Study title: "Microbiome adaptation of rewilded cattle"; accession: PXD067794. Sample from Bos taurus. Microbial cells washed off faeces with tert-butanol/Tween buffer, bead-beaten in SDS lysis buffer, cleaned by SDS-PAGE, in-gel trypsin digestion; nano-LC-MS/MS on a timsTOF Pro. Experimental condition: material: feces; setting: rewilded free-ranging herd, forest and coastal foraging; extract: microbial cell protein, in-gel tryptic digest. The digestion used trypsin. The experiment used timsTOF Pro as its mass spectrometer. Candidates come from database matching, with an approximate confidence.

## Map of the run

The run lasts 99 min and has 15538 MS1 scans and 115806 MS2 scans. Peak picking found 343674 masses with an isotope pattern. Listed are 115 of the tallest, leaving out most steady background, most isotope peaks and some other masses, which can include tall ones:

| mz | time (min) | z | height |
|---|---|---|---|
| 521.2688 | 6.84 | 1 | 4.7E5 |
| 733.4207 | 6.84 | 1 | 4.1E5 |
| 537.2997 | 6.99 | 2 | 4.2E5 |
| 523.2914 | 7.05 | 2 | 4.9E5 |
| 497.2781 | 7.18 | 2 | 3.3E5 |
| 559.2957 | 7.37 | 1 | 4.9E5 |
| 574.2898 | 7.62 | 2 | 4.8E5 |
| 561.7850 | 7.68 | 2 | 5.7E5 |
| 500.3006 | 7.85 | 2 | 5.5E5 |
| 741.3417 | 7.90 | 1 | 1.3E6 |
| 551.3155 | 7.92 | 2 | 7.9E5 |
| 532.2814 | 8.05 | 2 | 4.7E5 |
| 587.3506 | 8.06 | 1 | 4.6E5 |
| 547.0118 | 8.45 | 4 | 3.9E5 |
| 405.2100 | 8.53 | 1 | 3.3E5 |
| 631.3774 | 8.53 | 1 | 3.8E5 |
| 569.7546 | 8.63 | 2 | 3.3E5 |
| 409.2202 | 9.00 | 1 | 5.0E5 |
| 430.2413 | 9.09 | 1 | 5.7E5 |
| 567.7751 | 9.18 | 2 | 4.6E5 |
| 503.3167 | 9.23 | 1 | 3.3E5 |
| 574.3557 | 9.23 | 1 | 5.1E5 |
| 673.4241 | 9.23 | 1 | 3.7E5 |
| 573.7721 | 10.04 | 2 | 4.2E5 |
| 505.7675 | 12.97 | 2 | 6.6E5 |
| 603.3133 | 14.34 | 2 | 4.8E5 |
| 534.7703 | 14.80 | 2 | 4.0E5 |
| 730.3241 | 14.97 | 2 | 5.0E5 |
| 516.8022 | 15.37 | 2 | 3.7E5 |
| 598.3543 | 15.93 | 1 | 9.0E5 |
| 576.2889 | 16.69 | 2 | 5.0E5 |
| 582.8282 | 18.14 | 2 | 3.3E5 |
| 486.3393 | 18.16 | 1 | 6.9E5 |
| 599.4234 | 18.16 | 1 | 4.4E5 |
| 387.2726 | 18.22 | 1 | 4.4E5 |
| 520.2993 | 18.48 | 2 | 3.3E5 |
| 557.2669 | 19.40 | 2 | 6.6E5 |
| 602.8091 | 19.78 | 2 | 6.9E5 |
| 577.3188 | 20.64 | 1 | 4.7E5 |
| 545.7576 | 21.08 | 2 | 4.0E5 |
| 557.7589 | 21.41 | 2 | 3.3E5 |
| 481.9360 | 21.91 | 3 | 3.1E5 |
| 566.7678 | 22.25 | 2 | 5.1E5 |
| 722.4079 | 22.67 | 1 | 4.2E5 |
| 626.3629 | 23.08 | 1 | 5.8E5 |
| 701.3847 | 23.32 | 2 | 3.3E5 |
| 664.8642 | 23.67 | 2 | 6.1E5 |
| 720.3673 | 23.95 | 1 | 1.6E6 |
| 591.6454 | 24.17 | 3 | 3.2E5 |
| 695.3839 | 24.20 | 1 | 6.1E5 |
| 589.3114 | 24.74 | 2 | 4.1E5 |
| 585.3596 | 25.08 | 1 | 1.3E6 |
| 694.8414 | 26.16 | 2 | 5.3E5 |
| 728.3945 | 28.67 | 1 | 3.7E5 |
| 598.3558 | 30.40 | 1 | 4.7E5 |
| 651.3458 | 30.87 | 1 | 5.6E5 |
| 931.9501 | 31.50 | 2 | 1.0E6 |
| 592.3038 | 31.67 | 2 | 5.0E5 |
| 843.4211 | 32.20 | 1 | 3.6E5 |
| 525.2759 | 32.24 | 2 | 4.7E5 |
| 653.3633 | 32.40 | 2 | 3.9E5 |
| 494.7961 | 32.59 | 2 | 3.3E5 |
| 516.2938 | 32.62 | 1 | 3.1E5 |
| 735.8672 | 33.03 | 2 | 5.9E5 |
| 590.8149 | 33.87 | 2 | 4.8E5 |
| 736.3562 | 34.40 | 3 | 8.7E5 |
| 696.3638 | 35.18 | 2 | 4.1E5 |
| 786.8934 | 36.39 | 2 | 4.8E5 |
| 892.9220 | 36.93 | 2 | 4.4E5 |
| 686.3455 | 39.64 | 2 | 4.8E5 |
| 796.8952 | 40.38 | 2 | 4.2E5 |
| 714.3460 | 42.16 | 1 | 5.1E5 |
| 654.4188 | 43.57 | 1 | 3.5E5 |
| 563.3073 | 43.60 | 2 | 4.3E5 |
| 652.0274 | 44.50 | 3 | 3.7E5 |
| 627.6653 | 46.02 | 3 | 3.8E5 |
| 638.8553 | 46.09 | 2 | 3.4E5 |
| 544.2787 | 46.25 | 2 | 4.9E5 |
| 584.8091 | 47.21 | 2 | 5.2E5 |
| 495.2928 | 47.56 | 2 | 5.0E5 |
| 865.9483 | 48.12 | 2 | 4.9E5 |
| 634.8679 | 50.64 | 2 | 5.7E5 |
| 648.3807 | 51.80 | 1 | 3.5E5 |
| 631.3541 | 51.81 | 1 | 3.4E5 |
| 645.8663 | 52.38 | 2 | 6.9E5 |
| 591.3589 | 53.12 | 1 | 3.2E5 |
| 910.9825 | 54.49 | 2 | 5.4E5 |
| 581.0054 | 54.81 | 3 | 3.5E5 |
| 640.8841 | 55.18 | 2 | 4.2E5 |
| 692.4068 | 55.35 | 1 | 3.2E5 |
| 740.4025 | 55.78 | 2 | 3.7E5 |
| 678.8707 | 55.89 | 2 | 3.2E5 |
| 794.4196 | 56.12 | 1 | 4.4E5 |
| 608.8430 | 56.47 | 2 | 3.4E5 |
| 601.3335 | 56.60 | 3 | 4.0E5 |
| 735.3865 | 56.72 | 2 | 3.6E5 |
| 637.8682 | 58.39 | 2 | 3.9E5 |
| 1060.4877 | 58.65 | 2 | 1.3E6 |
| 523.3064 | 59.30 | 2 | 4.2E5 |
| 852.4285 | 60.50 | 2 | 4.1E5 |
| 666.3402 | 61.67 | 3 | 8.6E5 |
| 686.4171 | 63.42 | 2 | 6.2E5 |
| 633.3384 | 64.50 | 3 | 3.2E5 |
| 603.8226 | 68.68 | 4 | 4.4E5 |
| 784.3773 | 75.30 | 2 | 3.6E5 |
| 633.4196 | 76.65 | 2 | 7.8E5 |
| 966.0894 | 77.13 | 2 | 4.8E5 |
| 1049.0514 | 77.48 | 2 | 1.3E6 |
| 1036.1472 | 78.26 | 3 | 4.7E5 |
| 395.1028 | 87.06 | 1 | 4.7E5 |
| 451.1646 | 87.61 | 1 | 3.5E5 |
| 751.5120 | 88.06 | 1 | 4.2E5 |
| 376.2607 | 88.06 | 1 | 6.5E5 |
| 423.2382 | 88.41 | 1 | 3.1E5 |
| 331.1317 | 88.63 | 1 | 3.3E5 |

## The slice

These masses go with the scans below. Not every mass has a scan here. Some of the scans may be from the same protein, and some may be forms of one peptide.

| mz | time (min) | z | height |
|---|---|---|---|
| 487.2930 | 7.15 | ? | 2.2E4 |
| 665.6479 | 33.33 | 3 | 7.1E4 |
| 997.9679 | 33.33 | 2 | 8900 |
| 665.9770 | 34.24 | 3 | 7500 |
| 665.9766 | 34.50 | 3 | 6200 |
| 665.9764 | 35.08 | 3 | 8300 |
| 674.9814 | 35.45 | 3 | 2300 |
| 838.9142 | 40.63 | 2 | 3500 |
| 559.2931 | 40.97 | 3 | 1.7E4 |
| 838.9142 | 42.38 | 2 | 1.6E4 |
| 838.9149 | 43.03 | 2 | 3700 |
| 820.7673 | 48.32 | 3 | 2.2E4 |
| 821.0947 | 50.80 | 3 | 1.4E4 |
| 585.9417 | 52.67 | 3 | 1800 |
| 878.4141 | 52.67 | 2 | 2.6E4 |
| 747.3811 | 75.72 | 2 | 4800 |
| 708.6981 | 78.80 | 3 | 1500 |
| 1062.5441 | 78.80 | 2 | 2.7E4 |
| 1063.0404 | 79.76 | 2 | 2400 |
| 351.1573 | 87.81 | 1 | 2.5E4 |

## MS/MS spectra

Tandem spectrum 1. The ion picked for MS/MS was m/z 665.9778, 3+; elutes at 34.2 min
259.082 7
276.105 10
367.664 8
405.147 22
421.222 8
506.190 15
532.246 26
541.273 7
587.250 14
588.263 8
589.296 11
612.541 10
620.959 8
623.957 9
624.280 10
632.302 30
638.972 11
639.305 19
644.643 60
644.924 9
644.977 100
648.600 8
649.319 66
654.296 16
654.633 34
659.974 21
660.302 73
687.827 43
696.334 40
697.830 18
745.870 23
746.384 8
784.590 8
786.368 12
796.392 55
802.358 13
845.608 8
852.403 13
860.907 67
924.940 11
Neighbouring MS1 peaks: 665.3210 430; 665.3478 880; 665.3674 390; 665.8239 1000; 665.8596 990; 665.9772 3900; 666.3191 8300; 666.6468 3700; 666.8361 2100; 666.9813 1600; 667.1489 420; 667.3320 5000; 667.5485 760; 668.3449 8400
Likeliest peptide: M[Oxidation]QETVQSINYHPFEQ[Deamidated]K
Confidence: fairly confident
From: Olfactomedin 4 (OLFM4, F1MVJ8)
Peak assignments:
b2	276.105
b3	405.147
b4	506.190
y8^2+	532.246
b5-H2O	587.250
y10^2+	632.302
prec-CH4SO^3+	644.643
prec-CH4SO^3+ M+1	644.977
y5	649.319
prec-H2O^3+	659.974
prec-NH3^3+	660.302
y11-NH3^2+	687.827
y11^2+	696.334
y12^2+	745.870
y6	786.368
y13^2+	796.392
y14-NH3^2+	852.403
y14^2+	860.907
y15^2+	924.940

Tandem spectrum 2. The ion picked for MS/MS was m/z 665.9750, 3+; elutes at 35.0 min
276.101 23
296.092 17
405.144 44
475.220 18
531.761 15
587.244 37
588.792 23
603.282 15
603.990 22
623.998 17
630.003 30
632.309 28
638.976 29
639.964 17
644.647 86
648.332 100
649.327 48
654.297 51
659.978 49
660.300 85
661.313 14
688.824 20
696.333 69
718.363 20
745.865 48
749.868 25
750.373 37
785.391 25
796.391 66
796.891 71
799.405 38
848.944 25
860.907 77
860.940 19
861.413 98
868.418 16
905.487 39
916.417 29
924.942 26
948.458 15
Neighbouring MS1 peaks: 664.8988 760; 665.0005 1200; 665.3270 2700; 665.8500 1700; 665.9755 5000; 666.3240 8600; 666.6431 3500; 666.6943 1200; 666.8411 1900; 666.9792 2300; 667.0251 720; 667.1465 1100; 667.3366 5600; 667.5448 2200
Same precursor as scan 1. A modification may sit on another residue here, which would move the fragments between the two sites. The peaks in common include scan 1's b2, b3, y10^2+, y11^2+, y12^2+, y13^2+, y14^2+ and y15^2+.
Likeliest peptide: M[Oxidation]QETVQSIN[Deamidated]YHPFEQK
Confidence: leaning
Competing matches: M[Oxidation]QETVQ[Deamidated]SINYHPFEQK - doubtful
Too few site-determining ions to place the modification firmly.
From: Olfactomedin 4 (OLFM4, F1MVJ8)
Peak assignments, assuming the first:
b2	276.101
b3	405.144
b5-H2O	587.244
y9^2+	588.792
y10^2+	632.309
prec-CH4SO^3+	644.647
y5	648.332
prec-H2O^3+	659.978
prec-NH3^3+	660.300
y11^2+	696.333
y12^2+	745.865
y6	785.391
y13^2+	796.391
y13^2+ M+1	796.891
y14^2+	860.907
y14^2+ M+1	861.413
b8-NH3	916.417
y15^2+	924.942
y7	948.458

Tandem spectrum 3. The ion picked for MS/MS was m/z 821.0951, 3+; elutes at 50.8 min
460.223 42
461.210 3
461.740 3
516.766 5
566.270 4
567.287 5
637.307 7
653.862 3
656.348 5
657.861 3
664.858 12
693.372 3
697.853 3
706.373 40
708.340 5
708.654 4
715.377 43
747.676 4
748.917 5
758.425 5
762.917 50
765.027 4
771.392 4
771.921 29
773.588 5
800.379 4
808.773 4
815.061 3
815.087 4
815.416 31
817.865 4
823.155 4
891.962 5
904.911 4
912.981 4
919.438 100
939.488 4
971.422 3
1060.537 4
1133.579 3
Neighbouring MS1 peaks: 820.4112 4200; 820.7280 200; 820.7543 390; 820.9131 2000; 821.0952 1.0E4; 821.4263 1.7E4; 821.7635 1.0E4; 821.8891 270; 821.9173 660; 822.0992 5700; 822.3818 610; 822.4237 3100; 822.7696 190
Likeliest peptide: IN[Deamidated]LTTNKVDLSQTLPNAAYNNR
Confidence: leaning
Competing matches: INLTTNKVDLSQ[Deamidated]TLPNAAYNNR - doubtful; INLTTN[Deamidated]KVDLSQTLPNAAYNNR - doubtful
Too few site-determining ions to place the modification firmly.
From: Olfactomedin 4 (OLFM4, F1MVJ8)
Peak assignments, assuming the first:
y8^2+	460.223
y9^2+	516.766
y4	566.270
y10^2+	567.287
y5	637.307
b12-NH3^2+	656.348
b12^2+	664.858
b13-H2O^2+	706.373
y6	708.340
b13^2+	715.377
b14-H2O^2+	762.917
b14^2+	771.921
prec-H2O^3+	815.087
prec-NH3^3+	815.416
b17^2+	912.981
y8	919.438
b18-H2O^2+	939.488
y19^2+	1060.537
y10	1133.579

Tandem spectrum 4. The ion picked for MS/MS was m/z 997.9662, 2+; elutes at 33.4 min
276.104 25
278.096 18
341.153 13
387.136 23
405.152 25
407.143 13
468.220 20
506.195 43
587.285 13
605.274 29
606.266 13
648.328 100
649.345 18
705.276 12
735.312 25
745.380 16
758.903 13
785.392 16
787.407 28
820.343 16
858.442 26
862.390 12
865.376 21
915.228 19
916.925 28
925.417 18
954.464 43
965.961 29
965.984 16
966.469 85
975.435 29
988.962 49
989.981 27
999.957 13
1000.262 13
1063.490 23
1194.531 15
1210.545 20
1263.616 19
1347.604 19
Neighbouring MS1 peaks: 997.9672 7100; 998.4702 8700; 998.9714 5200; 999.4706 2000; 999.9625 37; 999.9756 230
Relative to scan 1, this peptide measures about 0.99 Da lighter. Shared peaks include scan 1's b2, b3 and b4. Shifted by that mass, divided by the ion's charge: that scan's y5 to 648.328, y6 to 785.392, y12^2+ to 745.380.
Likeliest peptide: M[Oxidation]QETVQSINYHPFEQK
Confidence: fairly confident
From: Olfactomedin 4 (OLFM4, F1MVJ8)
Peak assignments:
b2	276.104
b3-H2O	387.136
b3	405.152
b4	506.195
y5	648.328
y12^2+	745.380
y6	785.392
b7	820.343
prec-H2O^2+	988.962
b10	1210.545
b11	1347.604

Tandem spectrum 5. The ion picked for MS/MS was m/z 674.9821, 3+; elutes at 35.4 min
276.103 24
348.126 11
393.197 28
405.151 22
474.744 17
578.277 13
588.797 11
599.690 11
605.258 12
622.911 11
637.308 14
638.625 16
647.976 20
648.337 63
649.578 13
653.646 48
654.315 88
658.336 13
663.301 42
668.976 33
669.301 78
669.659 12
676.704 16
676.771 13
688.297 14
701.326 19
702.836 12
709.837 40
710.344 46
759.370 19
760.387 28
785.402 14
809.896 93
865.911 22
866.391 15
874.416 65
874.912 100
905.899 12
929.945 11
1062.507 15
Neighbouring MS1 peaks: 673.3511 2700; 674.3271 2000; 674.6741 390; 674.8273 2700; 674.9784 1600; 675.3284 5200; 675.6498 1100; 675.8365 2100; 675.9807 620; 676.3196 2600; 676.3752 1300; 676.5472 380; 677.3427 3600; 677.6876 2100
Likeliest peptide: M[Oxidation]QETVQS[Formyl]INYHPFEQK
Confidence: tentative
From: Olfactomedin 4 (OLFM4, F1MVJ8), if the peptide is right
Peak assignments:
b2	276.103
y6^2+	393.197
b3	405.151
b5	605.258
y10-NH3^2+	637.308
y5	648.337
prec-CH4SO^3+	653.646
prec-H2O^3+	668.976
prec-NH3^3+	669.301
b11^2+	688.297
y11-NH3^2+	701.326
y11^2+	709.837
y11^2+ M+1	710.344
y12^2+	759.370
y6	785.402
y13^2+	809.896
y14-NH3^2+	865.911
y14^2+	874.416
y14^2+ M+1	874.912
y15-NH3^2+	929.945
y8	1062.507

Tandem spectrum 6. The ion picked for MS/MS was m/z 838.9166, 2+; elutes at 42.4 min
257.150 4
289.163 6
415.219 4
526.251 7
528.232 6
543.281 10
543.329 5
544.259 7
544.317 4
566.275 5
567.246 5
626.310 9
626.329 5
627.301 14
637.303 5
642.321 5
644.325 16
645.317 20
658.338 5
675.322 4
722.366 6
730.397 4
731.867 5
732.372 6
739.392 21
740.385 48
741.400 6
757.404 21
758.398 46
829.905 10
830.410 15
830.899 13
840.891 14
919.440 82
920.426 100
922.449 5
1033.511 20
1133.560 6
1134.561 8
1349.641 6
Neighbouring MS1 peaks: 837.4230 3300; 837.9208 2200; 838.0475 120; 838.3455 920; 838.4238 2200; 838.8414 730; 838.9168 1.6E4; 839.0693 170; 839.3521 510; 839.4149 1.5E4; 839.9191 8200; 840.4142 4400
Likeliest peptide: VDLSQTLPN[Deamidated]AAYNNR
Confidence: leaning
Competing matches: VDLSQTLPNAAYN[Deamidated]NR - doubtful
Too few site-determining ions to place the modification firmly.
From: Olfactomedin 4 (OLFM4, F1MVJ8)
Peak assignments, assuming the first:
y2	289.163
b4	415.219
b5-NH3	526.251
b5	543.281
y4	566.275
b6-H2O	626.310
b6-NH3	627.301
y5	637.303
b6	644.325
y12^2+	675.322
y13^2+	731.867
y13^2+ M+1	732.372
b7-H2O	739.392
b7-NH3	740.385
b7	757.404
prec-H2O^2+	829.905
prec-NH3^2+	830.410
y8	920.426
y9	1033.511
y10	1134.561
y12	1349.641

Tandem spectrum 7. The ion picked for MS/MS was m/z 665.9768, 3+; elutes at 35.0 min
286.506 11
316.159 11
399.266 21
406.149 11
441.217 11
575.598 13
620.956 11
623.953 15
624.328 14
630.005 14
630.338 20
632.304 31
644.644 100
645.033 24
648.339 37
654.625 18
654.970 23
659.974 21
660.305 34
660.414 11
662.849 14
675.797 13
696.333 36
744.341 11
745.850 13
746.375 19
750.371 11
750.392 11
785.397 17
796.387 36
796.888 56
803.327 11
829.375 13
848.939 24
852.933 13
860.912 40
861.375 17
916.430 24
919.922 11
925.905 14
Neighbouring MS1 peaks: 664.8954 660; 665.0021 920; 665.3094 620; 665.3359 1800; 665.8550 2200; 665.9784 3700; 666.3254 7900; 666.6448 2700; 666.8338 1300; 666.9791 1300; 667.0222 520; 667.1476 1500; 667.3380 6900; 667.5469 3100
The same precursor as scan 1. A modification may sit on another residue here, which would move the fragments between the two sites. The peaks in common include that scan's y10^2+, y11^2+, y13^2+ and y14^2+.
Likeliest peptide: M[Oxidation]QETVQSIN[Deamidated]YHPFEQK
Confidence: tentative
Competing matches: M[Oxidation]QETVQ[Deamidated]SINYHPFEQK - doubtful
Too few site-determining ions to place the modification firmly.
From: Olfactomedin 4 (OLFM4, F1MVJ8), if the peptide is right
Peak assignments, assuming the first:
y5-NH3^2+	316.159
y10^2+	632.304
prec-CH4SO^3+	644.644
y5	648.339
prec-H2O^3+	659.974
prec-NH3^3+	660.305
y11^2+	696.333
y6	785.397
y13^2+	796.387
y13^2+ M+1	796.888
b7-NH3	803.327
y14^2+	860.912
b14^2+	861.375
y15-NH3^2+	916.430

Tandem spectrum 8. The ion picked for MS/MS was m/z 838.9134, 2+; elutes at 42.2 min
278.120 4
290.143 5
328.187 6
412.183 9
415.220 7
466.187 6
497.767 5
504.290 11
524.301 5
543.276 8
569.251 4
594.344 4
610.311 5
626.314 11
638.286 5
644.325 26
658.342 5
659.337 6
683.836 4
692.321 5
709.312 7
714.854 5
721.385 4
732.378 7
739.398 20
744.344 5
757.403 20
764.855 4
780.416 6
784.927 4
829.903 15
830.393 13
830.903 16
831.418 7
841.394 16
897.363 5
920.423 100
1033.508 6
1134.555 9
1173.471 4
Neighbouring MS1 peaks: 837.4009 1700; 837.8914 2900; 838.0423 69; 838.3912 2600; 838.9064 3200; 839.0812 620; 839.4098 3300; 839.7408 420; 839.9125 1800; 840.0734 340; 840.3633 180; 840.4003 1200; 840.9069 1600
Likeliest peptide: VDLSQTLPNAAYNN[Deamidated]R
Confidence: leaning
Competing matches: VDLSQTLPNAAYN[Deamidated]NR - doubtful
Too few site-determining ions to place the modification firmly.
From: Olfactomedin 4 (OLFM4, F1MVJ8)
Peak assignments, assuming the first:
y2	290.143
b3	328.187
y7^2+	412.183
b4	415.220
b5	543.276
b6-H2O	626.314
y5	638.286
b6	644.325
y6	709.312
b7-H2O	739.398
b7	757.403
prec-H2O^2+	829.903
prec-NH3^2+	830.393
y8	920.423
y9	1033.508
y10	1134.555

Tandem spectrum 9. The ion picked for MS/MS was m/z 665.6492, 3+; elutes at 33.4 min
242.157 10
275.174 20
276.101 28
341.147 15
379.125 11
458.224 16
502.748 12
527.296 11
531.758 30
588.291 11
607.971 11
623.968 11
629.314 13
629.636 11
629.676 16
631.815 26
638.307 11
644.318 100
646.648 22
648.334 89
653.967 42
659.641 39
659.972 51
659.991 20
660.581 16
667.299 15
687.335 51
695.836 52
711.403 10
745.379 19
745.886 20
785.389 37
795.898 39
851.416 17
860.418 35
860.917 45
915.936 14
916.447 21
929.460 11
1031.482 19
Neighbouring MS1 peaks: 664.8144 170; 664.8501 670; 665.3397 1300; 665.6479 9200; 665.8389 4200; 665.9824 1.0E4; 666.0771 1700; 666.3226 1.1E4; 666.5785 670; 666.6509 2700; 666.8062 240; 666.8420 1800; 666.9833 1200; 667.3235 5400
Same neutral mass as scan 4, in a different charge state and at about the same time. The peaks in common include scan 4's b2, y5, y6 and y12^2+.
Likeliest peptide: M[Oxidation]QETVQSINYHPFEQK
Confidence: confident
From: Olfactomedin 4 (OLFM4, F1MVJ8)
Peak assignments:
y2	275.174
b2	276.101
b3-CH4SO	341.147
int. QETV	458.224
y8^2+	531.758
y9^2+	588.291
y10^2+	631.815
prec-CH4SO^3+	644.318
y5	648.334
prec-H2O^3+	659.641
prec-NH3^3+	659.972
y11-NH3^2+	687.335
y11^2+	695.836
y12^2+	745.379
y12^2+ M+1	745.886
y6	785.389
y13^2+	795.898
y14-H2O^2+	851.416
y14^2+	860.418
y14^2+ M+1	860.917
y15-NH3^2+	915.936

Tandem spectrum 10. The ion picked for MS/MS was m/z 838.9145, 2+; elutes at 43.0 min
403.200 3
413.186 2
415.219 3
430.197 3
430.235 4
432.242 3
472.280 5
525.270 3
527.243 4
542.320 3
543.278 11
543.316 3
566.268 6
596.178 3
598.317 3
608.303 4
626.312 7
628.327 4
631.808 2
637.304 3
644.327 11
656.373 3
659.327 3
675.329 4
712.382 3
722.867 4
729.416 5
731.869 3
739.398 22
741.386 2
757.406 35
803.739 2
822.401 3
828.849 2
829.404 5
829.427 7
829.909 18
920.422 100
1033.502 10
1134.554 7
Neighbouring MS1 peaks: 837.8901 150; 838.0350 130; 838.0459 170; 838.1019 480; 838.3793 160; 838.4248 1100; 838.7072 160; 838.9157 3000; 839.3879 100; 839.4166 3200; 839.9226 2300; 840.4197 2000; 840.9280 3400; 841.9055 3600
Likeliest peptide: VDLSQTLPN[Deamidated]AAYNNR
Confidence: fairly confident
From: Olfactomedin 4 (OLFM4, F1MVJ8)
Peak assignments:
y3	403.200
b4	415.219
b5-H2O	525.270
b5	543.278
y4	566.268
b6-H2O	626.312
y11^2+	631.808
y5	637.304
b6	644.327
y12^2+	675.329
y13-H2O^2+	722.867
a7	729.416
y13^2+	731.869
b7-H2O	739.398
b7	757.406
prec-H2O^2+	829.909
y8	920.422
y9	1033.502
y10	1134.554

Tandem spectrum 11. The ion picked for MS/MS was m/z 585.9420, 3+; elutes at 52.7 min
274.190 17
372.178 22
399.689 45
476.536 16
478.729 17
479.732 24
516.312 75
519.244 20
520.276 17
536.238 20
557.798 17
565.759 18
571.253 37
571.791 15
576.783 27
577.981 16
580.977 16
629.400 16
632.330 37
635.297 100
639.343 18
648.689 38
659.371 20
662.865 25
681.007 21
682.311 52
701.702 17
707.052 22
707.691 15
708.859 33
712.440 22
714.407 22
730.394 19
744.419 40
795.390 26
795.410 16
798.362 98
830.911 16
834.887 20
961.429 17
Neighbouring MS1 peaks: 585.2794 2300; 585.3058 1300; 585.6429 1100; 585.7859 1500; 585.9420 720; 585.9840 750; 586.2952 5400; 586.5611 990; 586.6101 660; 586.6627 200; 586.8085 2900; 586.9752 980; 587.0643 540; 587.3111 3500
Likeliest peptide: IEEIFYYYDTNTGK
Confidence: fairly confident
From: Olfactomedin 4 (OLFM4, F1MVJ8)
Peak assignments:
b3	372.178
y7^2+	399.689
int. EEIF	519.244
y5	520.276
b5	632.330
y6	635.297
b6	795.390
y7	798.362
y8	961.429

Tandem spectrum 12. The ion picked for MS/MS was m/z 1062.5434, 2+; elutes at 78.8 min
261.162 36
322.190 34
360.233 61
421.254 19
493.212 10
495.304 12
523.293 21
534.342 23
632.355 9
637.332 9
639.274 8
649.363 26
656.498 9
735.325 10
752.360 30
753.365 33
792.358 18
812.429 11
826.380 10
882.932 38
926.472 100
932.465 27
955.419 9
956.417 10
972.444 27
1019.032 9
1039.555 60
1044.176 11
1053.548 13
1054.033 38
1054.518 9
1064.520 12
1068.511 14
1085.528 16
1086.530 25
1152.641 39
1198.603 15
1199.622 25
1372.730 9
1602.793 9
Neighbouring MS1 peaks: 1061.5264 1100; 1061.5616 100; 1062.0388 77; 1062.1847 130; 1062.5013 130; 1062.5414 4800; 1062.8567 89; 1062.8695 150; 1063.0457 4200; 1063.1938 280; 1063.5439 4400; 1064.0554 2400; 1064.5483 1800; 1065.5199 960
Likeliest peptide: LFVYNDGYLLNYDLVFR
Confidence: confident
From: Olfactomedin 4 (OLFM4, F1MVJ8)
Peak assignments:
b2	261.162
y2	322.190
b3	360.233
y3	421.254
b4	523.293
y4	534.342
b5	637.332
y5	649.363
b6-NH3	735.325
b6	752.360
b7-NH3	792.358
y6	812.429
y14^2+	882.932
y7	926.472
y15^2+	932.465
b8-NH3	955.419
b8-NH3 M+1	956.417
b8	972.444
y8	1039.555
prec-H2O^2+	1053.548
prec-NH3^2+	1054.033
b9-NH3	1068.511
b9	1085.528
y9	1152.641
b10	1198.603
y11	1372.730

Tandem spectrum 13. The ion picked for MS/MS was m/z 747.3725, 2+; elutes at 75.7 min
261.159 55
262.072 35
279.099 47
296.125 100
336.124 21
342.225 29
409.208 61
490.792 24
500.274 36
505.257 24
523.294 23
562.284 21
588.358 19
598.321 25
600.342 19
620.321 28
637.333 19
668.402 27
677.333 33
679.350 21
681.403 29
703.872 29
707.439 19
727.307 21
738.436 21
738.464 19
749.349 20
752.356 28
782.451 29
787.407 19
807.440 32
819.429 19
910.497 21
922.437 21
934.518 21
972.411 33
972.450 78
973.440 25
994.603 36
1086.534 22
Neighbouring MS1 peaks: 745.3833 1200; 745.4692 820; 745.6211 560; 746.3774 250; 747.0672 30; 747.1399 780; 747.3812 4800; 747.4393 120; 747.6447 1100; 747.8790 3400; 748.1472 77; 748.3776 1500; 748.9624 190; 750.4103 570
Relative to scan 12, the neutral mass is about 630.34 Da lighter. Recurring here: scan 12's b2, b4, b5, b6 and b8. Moved by the same mass: scan 12's y7 to 296.125 (y2 here), y8 to 409.208 (y3 here).
Likeliest peptide: LFVYNDGYLLNY
Confidence: confident
From: Olfactomedin 4 (OLFM4, F1MVJ8)
Peak assignments:
b2	261.159
y2-NH3	279.099
y2	296.125
y3	409.208
y4-NH3	505.257
b4	523.294
b5	637.333
b6	752.356
b8	972.450

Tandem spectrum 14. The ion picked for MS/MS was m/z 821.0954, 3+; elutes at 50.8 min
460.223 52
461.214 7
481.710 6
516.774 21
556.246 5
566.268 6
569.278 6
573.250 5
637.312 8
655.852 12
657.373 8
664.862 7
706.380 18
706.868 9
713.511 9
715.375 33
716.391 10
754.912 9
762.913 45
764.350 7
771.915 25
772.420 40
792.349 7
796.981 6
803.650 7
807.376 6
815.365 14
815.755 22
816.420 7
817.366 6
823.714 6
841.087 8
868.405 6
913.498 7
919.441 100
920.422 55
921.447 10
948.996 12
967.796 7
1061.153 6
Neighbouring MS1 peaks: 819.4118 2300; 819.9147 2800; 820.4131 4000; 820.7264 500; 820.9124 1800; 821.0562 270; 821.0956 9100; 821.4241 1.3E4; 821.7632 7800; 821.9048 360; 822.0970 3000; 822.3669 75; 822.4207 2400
Likeliest peptide: IN[Deamidated]LTTNKVDLSQTLPNAAYNNR
Confidence: doubtful
Competing matches: INLTTNKVDLSQ[Deamidated]TLPNAAYNNR - doubtful; INLTTN[Deamidated]KVDLSQTLPNAAYNNR - doubtful
Too few site-determining ions to place the modification firmly.
From: Olfactomedin 4 (OLFM4, F1MVJ8), if the peptide is right
Peak assignments, assuming the first:
y8^2+	460.223
y9^2+	516.774
y4	566.268
y5	637.312
b12-H2O^2+	655.852
b12^2+	664.862
b13-H2O^2+	706.380
b13-NH3^2+	706.868
b13^2+	715.375
b14-H2O^2+	762.913
b14^2+	771.915
b14^2+ M+1	772.420
y8	919.441

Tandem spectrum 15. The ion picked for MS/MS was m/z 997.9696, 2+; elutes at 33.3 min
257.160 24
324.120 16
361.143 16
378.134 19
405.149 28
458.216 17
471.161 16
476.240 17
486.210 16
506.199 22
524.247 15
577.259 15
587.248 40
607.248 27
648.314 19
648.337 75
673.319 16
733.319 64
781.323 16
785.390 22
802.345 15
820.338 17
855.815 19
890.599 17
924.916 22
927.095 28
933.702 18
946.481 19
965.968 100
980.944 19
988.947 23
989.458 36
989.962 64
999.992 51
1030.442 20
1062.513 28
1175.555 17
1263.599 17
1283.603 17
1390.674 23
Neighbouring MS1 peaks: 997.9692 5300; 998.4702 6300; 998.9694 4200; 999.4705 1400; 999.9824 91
The same precursor as scan 4 and at about the same time. The peaks in common include that scan's b3, b4, b7, y5 and y6.
Likeliest peptide: M[Oxidation]QETVQSINYHPFEQK
Confidence: confident
From: Olfactomedin 4 (OLFM4, F1MVJ8)
Peak assignments:
y2-H2O	257.160
b3	405.149
b4	506.199
b5-H2O	587.248
y5	648.337
b6	733.319
y6	785.390
b7-H2O	802.345
b7	820.338
b15^2+	924.916
prec-CH4SO^2+	965.968
prec-H2O^2+	988.947
prec-NH3^2+	989.458
prec-NH3^2+ M+1	989.962
b9-NH3	1030.442
y8	1062.513
b11-CH4SO	1283.603
y11	1390.674

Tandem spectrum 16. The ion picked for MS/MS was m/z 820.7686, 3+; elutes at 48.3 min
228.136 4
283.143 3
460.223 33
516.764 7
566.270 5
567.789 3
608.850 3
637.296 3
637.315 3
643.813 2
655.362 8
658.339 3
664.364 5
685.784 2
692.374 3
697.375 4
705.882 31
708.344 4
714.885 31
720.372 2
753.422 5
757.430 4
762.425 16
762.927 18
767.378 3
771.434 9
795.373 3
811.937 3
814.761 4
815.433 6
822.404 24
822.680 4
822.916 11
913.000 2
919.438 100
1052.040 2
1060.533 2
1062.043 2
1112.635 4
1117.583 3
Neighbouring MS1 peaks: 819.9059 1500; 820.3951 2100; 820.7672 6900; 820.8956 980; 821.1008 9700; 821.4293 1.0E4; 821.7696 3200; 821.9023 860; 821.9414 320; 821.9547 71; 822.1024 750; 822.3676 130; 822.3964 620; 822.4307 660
Likeliest peptide: INLTTNKVDLSQTLPNAAYNNR
Confidence: fairly confident
From: Olfactomedin 4 (OLFM4, F1MVJ8)
Peak assignments:
b2	228.136
y8^2+	460.223
y9^2+	516.764
y4	566.270
y5	637.296
b12-H2O^2+	655.362
b12^2+	664.364
b13-H2O^2+	705.882
y6	708.344
b13^2+	714.885
b14-H2O^2+	762.425
b14-NH3^2+	762.927
b14^2+	771.434
prec-H2O^3+	814.761
y8	919.438
y19-NH3^2+	1052.040
y19^2+	1060.533
b10	1112.635

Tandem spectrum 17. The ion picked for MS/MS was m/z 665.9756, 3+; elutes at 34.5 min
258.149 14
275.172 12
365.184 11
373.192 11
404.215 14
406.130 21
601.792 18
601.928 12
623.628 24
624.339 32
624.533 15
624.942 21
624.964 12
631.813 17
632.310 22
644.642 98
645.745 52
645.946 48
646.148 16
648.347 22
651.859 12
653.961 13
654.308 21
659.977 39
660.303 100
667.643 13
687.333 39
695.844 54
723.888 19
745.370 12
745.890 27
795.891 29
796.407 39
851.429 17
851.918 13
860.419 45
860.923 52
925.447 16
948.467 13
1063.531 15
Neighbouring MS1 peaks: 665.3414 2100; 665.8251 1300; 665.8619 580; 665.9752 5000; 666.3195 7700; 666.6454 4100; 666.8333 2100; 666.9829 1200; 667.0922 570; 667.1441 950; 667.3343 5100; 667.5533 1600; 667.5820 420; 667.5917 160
Against scan 9, this peptide measures about 0.98 Da heavier. The peaks in common include that scan's y2, y5, y10^2+, y11^2+, y12^2+, y13^2+ and y14^2+.
Likeliest peptide: M[Oxidation]Q[Deamidated]ETVQSINYHPFEQK
Confidence: confident
From: Olfactomedin 4 (OLFM4, F1MVJ8)
Peak assignments:
y2-NH3	258.149
y2	275.172
y3	404.215
b3	406.130
y10^2+	631.813
y10^2+ M+1	632.310
prec-CH4SO^3+	644.642
y5	648.347
prec-H2O^3+	659.977
prec-NH3^3+	660.303
y11-NH3^2+	687.333
y11^2+	695.844
y12^2+	745.370
y13^2+	795.891
y14-H2O^2+	851.429
y14-NH3^2+	851.918
y14^2+	860.419
y14^2+ M+1	860.923
y7	948.467

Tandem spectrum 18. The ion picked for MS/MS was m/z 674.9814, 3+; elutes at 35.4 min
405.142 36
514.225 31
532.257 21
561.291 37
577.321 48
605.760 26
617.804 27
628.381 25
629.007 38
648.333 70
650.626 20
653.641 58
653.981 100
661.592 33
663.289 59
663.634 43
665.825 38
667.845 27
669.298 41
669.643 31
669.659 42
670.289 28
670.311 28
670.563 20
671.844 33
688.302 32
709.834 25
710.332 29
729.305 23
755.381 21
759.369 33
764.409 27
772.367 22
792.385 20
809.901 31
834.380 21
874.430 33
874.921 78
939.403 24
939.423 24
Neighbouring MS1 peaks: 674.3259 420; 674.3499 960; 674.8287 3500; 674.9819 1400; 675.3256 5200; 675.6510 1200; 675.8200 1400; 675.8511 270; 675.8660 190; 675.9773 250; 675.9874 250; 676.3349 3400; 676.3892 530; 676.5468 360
Likeliest peptide: M[Oxidation]QETVQS[Formyl]INYHPFEQK
Confidence: doubtful
From: Olfactomedin 4 (OLFM4, F1MVJ8), if the peptide is right
Peak assignments:
b3	405.142
y5	648.333
prec-CH4SO^3+	653.641
prec-NH3^3+	669.298
b11^2+	688.302
y11^2+	709.834
y11^2+ M+1	710.332
y12^2+	759.369
y13^2+	809.901
y14^2+	874.430

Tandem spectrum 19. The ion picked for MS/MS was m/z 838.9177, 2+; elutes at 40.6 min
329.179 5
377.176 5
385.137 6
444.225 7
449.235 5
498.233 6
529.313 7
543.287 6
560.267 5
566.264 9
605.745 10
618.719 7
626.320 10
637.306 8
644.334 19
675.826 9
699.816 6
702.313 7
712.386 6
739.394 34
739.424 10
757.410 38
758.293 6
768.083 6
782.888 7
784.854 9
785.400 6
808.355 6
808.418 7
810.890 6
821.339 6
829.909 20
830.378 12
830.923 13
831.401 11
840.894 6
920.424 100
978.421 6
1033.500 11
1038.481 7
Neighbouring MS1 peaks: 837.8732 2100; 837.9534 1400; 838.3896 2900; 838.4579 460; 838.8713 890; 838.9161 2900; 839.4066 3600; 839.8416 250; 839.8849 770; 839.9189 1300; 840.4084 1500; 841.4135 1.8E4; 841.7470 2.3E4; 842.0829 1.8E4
Same precursor as scan 10, but 2 min earlier. Shared peaks include that scan's b5, b6, b7, y4, y5, y8 and y9.
Likeliest peptide: VDLSQTLPN[Deamidated]AAYNNR
Confidence: leaning
From: Olfactomedin 4 (OLFM4, F1MVJ8), if the peptide is right
Peak assignments:
b5	543.287
y4	566.264
b6-H2O	626.320
y5	637.306
b6	644.334
b7-H2O	739.394
b7	757.410
prec-H2O^2+	829.909
y8	920.424
y9	1033.500

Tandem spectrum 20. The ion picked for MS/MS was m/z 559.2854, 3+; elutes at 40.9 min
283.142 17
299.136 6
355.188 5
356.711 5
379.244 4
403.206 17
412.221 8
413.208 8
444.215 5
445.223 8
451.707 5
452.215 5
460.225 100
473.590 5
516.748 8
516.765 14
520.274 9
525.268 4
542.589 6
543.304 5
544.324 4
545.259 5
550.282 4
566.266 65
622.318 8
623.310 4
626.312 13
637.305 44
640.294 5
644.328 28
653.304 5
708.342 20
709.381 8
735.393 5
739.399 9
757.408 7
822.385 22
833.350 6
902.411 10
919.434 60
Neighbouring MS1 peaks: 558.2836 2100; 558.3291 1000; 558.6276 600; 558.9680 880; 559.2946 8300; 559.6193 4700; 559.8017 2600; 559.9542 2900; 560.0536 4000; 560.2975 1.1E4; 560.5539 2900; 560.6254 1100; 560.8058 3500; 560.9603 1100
Against scan 10, this peptide measures about 0.98 Da lighter. Shared peaks include that scan's b6, b7, y3, y4 and y5. Moved by the same mass: that scan's y8 to 919.434.
Likeliest peptide: VDLSQTLPNAAYNNR
Confidence: confident
From: Olfactomedin 4 (OLFM4, F1MVJ8)
Peak assignments:
int. PNA	283.142
y3	403.206
y8-NH3^2+	451.707
y8^2+	460.225
y9^2+	516.765
b5-H2O	525.268
y4	566.266
y11-H2O^2+	622.318
b6-H2O	626.312
y5	637.305
b6	644.328
y6	708.342
b7-H2O	739.399
b7	757.408
y7	822.385
y8-NH3	902.411
y8	919.434

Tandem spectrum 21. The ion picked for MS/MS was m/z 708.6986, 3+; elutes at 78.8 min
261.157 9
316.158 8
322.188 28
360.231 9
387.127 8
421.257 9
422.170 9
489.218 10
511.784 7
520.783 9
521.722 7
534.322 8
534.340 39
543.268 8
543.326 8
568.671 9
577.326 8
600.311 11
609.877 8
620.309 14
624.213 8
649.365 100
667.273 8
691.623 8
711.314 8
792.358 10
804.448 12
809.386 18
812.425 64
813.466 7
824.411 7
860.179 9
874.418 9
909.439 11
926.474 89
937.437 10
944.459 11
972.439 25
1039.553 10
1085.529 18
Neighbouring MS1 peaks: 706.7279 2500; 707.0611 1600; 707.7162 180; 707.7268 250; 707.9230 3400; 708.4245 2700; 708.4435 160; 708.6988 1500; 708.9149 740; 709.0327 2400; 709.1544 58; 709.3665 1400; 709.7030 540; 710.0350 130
Same neutral mass as scan 12, at another charge and at about the same time. Recurring here: scan 12's b9, y2, y3, y4, y5, y6, y7 and y8.
Likeliest peptide: LFVYNDGYLLNYDLVFR
Confidence: confident
From: Olfactomedin 4 (OLFM4, F1MVJ8)
Peak assignments:
b2	261.157
y2	322.188
b3	360.231
y3	421.257
y4	534.340
b5-NH3	620.309
y5	649.365
b7-NH3	792.358
b7	809.386
y6	812.425
y14-NH3^2+	874.418
y7-NH3	909.439
y7	926.474
b8	972.439
y8	1039.553
b9	1085.529

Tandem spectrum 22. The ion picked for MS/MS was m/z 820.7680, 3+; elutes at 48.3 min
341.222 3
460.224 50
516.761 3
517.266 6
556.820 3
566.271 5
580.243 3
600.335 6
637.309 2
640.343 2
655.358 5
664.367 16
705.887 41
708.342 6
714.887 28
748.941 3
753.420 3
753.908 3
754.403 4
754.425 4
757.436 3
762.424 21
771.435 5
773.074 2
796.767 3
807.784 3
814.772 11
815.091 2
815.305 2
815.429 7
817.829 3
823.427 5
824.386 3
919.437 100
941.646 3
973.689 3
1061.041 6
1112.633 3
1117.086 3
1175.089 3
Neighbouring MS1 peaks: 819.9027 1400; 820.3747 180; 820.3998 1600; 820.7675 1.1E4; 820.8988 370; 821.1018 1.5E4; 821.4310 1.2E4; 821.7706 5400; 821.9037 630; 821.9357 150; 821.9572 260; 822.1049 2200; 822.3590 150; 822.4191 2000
Same precursor as scan 16 and at about the same time. The peaks in common include that scan's b13^2+, b14^2+, y4, y5, y6, y8, y8^2+ and y9^2+.
Likeliest peptide: INLTTNKVDLSQTLPNAAYNNR
Confidence: fairly confident
From: Olfactomedin 4 (OLFM4, F1MVJ8)
Peak assignments:
b3	341.222
y8^2+	460.224
y9^2+	516.761
b10^2+	556.820
y4	566.271
b11^2+	600.335
y5	637.309
b12-H2O^2+	655.358
b12^2+	664.367
b13-H2O^2+	705.887
y6	708.342
b13^2+	714.887
b14-H2O^2+	762.424
b14^2+	771.435
prec-H2O^3+	814.772
prec-NH3^3+	815.091
prec-NH3^3+ M+1	815.429
y8	919.437
b10	1112.633
y20^2+	1117.086

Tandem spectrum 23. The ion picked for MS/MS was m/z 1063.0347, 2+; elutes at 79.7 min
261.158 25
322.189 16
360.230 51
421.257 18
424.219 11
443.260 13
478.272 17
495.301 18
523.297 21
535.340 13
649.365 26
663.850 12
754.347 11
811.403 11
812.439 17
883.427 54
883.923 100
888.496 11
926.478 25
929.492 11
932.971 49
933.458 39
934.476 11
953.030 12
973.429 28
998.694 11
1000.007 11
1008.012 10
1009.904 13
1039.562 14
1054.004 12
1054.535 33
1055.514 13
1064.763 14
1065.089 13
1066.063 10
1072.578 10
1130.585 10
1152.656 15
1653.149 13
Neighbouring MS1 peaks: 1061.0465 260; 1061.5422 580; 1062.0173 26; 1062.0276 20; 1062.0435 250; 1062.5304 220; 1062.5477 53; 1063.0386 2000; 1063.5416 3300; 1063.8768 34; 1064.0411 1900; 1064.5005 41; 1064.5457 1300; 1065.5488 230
Against scan 21, this peptide measures about 0.98 Da heavier. Recurring here: that scan's b2, b3, y2, y3, y5, y6, y7 and y8. Moved by the same mass: that scan's b8 to 973.429.
Likeliest peptide: LFVYN[Deamidated]DGYLLNYDLVFR
Confidence: fairly confident
From: Olfactomedin 4 (OLFM4, F1MVJ8)
Peak assignments:
b2	261.158
y2	322.189
b3	360.230
y3	421.257
a4	495.301
b4	523.297
y5	649.365
y6	812.439
y14^2+	883.427
y14^2+ M+1	883.923
y7	926.478
y15^2+	932.971
b8	973.429
y8	1039.562
prec-NH3^2+	1054.535
y9	1152.656

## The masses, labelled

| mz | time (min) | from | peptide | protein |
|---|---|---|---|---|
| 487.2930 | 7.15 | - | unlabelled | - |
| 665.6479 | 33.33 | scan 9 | M[Oxidation]QETVQSINYHPFEQK | OLFM4 |
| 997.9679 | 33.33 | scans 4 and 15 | M[Oxidation]QETVQSINYHPFEQK | OLFM4 |
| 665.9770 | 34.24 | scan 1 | M[Oxidation]QETVQSINYHPFEQ[Deamidated]K | OLFM4 |
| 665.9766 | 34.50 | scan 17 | M[Oxidation]Q[Deamidated]ETVQSINYHPFEQK | OLFM4 |
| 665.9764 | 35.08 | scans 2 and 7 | M[Oxidation]QETVQSIN[Deamidated]YHPFEQK (site uncertain) | OLFM4 |
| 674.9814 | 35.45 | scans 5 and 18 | M[Oxidation]QETVQS[Formyl]INYHPFEQK (only a guess) | OLFM4, if the peptide is right |
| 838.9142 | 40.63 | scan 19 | VDLSQTLPN[Deamidated]AAYNNR (uncertain) | OLFM4, if the peptide is right |
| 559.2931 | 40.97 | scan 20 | VDLSQTLPNAAYNNR | OLFM4 |
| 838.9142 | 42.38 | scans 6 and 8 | VDLSQTLPN[Deamidated]AAYNNR (site uncertain) | OLFM4 |
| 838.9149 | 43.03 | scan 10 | VDLSQTLPN[Deamidated]AAYNNR | OLFM4 |
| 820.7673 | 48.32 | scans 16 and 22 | INLTTNKVDLSQTLPNAAYNNR | OLFM4 |
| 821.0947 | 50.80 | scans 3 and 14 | IN[Deamidated]LTTNKVDLSQTLPNAAYNNR (site uncertain) | OLFM4 |
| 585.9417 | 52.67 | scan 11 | IEEIFYYYDTNTGK | OLFM4 |
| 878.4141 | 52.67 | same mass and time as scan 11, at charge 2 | IEEIFYYYDTNTGK | OLFM4 |
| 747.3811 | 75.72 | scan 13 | LFVYNDGYLLNY | OLFM4 |
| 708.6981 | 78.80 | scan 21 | LFVYNDGYLLNYDLVFR | OLFM4 |
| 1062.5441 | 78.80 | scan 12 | LFVYNDGYLLNYDLVFR | OLFM4 |
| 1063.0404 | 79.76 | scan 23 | LFVYN[Deamidated]DGYLLNYDLVFR | OLFM4 |
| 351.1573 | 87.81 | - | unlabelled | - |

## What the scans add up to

- Scans 1, 2, 3, 4, 6, 8, 9, 10, 11, 12, 13, 15, 16, 17, 20, 21, 22 and 23: 6 peptides of Olfactomedin 4 (OLFM4, F1MVJ8). These scans cover residues 381-402, 480-493 and 504-536 of its 540 residues. Scans 5, 7, 14, 18 and 19 may belong here too.